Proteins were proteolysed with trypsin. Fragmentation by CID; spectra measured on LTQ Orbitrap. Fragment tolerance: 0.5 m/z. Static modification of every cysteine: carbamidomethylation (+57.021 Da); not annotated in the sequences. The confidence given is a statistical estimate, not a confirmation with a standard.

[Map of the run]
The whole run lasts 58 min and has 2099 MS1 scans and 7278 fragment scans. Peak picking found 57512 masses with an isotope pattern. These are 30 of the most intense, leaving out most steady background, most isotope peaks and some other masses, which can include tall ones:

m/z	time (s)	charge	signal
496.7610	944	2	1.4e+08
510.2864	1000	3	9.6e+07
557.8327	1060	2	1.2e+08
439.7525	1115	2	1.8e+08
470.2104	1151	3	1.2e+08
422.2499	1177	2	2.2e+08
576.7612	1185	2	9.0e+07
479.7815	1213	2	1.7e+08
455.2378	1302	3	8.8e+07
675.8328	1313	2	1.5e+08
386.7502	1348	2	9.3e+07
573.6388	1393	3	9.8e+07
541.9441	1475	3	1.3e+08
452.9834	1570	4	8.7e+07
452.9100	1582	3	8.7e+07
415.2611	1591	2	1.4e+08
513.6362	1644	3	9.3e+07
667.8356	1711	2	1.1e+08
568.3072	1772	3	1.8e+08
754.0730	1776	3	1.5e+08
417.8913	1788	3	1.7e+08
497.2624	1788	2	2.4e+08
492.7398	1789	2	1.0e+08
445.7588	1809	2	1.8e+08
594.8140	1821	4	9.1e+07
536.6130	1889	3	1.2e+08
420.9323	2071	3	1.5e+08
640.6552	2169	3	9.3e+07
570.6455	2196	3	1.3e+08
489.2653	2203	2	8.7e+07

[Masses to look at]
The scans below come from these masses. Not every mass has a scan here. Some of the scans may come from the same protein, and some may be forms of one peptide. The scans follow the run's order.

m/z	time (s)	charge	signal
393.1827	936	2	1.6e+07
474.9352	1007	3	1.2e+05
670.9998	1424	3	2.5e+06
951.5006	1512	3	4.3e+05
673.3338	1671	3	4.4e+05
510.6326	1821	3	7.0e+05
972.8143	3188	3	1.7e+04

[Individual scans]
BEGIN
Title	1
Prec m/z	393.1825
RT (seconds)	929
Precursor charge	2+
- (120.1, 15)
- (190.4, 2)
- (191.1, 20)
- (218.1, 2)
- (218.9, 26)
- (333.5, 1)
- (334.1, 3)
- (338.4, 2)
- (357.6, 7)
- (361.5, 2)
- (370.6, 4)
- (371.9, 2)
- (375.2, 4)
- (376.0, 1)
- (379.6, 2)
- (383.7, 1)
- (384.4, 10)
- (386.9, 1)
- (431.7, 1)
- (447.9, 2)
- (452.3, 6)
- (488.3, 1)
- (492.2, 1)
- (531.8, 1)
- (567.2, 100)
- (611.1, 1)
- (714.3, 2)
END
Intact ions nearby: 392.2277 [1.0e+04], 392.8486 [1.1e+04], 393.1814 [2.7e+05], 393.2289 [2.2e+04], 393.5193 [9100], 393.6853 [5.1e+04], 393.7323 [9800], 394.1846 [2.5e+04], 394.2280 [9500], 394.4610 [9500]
Best match: MSAYTGR
How sure: 55%
Lower-ranked matches: none
Matched peaks: 567.2: y5; 218.9: b2; 191.1: a2; 384.4: prec-H2O(2+)

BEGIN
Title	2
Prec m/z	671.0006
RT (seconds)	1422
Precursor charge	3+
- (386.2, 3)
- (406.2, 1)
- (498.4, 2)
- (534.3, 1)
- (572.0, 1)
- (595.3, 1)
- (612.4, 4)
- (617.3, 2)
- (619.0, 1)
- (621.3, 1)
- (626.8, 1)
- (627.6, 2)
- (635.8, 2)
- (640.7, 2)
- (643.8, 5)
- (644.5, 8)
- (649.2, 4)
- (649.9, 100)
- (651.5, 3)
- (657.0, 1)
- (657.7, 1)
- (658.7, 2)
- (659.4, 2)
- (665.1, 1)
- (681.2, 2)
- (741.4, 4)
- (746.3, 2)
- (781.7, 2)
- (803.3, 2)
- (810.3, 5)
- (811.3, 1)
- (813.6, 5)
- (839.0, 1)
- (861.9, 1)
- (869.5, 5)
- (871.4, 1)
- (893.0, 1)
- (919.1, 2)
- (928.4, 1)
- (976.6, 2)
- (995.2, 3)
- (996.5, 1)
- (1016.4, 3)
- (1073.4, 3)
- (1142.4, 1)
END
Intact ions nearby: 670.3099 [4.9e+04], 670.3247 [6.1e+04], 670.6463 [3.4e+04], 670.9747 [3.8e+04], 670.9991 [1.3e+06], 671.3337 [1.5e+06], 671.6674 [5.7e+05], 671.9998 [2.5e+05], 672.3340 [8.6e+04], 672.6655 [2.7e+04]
Best match: SAGYVSPFGEM(ox)VANDILPK
How sure: 60%
Lower-ranked matches: none
Matched peaks: 869.5: y8; 1016.4: y9; 995.2: b10; 681.2: y6-H2O; 612.4: b12-H2O(2+)

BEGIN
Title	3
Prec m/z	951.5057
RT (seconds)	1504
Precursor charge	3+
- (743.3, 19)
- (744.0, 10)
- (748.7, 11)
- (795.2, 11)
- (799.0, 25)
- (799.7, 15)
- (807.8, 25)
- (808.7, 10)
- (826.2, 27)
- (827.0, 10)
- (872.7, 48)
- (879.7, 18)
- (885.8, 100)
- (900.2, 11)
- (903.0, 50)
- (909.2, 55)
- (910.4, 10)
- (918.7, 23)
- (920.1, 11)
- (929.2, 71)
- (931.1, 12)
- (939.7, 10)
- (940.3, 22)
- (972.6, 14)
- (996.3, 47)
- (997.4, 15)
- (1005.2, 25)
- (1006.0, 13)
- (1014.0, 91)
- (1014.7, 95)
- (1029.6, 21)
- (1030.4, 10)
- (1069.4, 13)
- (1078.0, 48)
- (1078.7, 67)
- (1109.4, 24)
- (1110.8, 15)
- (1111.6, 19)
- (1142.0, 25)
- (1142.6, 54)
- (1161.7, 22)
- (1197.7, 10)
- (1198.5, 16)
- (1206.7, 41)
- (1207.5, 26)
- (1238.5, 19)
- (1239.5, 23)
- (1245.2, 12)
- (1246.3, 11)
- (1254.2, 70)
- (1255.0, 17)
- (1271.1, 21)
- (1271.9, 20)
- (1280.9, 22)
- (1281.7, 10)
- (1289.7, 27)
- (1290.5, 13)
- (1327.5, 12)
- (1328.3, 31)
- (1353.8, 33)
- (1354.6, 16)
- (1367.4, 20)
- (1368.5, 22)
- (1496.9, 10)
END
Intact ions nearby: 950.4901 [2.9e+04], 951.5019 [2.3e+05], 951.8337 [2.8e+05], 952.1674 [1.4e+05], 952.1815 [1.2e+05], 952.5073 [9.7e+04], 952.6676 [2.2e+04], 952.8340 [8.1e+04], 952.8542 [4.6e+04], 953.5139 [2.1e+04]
Best match: no peptide assigned

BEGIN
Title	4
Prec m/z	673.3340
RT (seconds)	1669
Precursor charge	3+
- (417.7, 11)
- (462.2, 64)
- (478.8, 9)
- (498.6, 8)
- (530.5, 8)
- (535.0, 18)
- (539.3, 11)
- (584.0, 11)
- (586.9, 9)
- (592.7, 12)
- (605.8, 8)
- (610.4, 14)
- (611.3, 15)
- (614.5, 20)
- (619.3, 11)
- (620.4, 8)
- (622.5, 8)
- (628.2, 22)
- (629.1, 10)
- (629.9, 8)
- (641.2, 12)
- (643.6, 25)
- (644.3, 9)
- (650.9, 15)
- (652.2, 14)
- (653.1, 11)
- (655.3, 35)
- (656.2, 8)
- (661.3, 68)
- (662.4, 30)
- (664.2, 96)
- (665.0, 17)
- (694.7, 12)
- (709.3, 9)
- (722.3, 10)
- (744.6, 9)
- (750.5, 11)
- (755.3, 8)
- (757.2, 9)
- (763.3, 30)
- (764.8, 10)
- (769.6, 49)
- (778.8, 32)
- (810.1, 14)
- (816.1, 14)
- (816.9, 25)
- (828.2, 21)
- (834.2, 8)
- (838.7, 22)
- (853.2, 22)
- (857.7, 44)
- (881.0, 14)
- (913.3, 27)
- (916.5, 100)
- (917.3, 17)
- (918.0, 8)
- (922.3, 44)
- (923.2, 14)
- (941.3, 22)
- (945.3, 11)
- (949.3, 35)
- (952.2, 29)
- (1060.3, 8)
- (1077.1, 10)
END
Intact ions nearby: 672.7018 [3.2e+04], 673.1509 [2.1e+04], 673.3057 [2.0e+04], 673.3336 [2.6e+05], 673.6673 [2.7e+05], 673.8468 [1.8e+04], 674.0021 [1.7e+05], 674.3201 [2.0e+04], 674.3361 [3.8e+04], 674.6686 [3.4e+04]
Best match: unidentified

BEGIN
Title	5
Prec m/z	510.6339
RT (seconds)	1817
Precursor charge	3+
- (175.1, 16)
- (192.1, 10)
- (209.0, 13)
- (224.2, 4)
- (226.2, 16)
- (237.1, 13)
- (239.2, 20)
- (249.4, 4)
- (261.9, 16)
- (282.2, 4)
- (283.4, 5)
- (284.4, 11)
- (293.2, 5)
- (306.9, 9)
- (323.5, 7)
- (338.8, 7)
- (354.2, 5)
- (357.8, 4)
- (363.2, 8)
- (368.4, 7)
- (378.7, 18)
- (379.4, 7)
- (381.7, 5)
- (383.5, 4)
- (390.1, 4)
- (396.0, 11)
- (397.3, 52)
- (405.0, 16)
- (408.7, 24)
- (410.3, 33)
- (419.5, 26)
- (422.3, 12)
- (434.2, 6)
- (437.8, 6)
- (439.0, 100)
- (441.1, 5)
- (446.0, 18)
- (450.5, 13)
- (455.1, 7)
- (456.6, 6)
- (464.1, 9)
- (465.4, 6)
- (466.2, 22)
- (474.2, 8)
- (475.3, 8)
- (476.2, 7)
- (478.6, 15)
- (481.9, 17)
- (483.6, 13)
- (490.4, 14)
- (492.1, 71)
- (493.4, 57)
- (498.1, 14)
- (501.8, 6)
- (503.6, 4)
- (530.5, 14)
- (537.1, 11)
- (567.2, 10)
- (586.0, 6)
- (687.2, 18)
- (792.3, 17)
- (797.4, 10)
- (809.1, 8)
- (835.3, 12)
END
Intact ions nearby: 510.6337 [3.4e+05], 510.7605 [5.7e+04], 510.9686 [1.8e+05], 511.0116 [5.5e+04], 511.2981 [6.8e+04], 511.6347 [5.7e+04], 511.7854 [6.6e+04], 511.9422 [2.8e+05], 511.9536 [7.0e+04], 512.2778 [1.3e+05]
Best match: no reliable match

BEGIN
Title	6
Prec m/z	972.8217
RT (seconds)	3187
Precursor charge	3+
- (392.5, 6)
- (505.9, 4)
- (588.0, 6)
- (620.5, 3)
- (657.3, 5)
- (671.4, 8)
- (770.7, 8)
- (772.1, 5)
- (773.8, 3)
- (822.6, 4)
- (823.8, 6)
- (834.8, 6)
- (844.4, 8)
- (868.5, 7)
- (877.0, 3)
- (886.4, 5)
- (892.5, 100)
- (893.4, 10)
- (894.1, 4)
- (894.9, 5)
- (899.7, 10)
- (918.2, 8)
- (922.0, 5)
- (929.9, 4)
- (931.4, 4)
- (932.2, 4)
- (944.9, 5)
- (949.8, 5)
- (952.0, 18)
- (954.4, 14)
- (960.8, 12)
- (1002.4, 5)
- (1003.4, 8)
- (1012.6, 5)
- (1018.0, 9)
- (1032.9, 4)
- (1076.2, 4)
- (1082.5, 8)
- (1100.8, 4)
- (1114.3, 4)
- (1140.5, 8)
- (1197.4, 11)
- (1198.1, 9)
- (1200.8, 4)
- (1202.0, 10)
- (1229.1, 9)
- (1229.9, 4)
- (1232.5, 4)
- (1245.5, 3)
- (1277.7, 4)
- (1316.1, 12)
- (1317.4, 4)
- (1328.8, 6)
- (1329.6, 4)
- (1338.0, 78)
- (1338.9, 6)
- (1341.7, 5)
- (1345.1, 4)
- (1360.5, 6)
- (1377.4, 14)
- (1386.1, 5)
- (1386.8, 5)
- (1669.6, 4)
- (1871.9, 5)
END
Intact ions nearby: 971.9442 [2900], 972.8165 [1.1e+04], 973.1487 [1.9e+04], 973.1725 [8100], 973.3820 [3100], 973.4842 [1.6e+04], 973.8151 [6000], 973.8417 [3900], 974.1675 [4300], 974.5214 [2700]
Best match: LKAMRAVTASEGEFM(ox)CVSDASIVAAASK
How sure: 25%
Lower-ranked matches: LKAM(ox)RAVTASEGEFMCVSDASIVAAASK (prob. 15%)
Matched peaks under the best match: 1338.0: y26(2+); 892.5: y26(3+); 671.4: b6; 770.7: b7; 899.7: b16(2+); 949.8: b17(2+); 1012.6: b10-NH3; 1140.5: b11-H2O; 1197.4: b12-H2O

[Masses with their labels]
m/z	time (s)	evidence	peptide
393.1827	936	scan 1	MSAYTGR (uncertain)
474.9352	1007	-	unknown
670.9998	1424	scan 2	SAGYVSPFGEM(ox)VANDILPK (uncertain)
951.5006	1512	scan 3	unknown
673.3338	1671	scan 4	unknown
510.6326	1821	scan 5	unknown
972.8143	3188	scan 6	LKAMRAVTASEGEFM(ox)CVSDASIVAAASK (only a guess)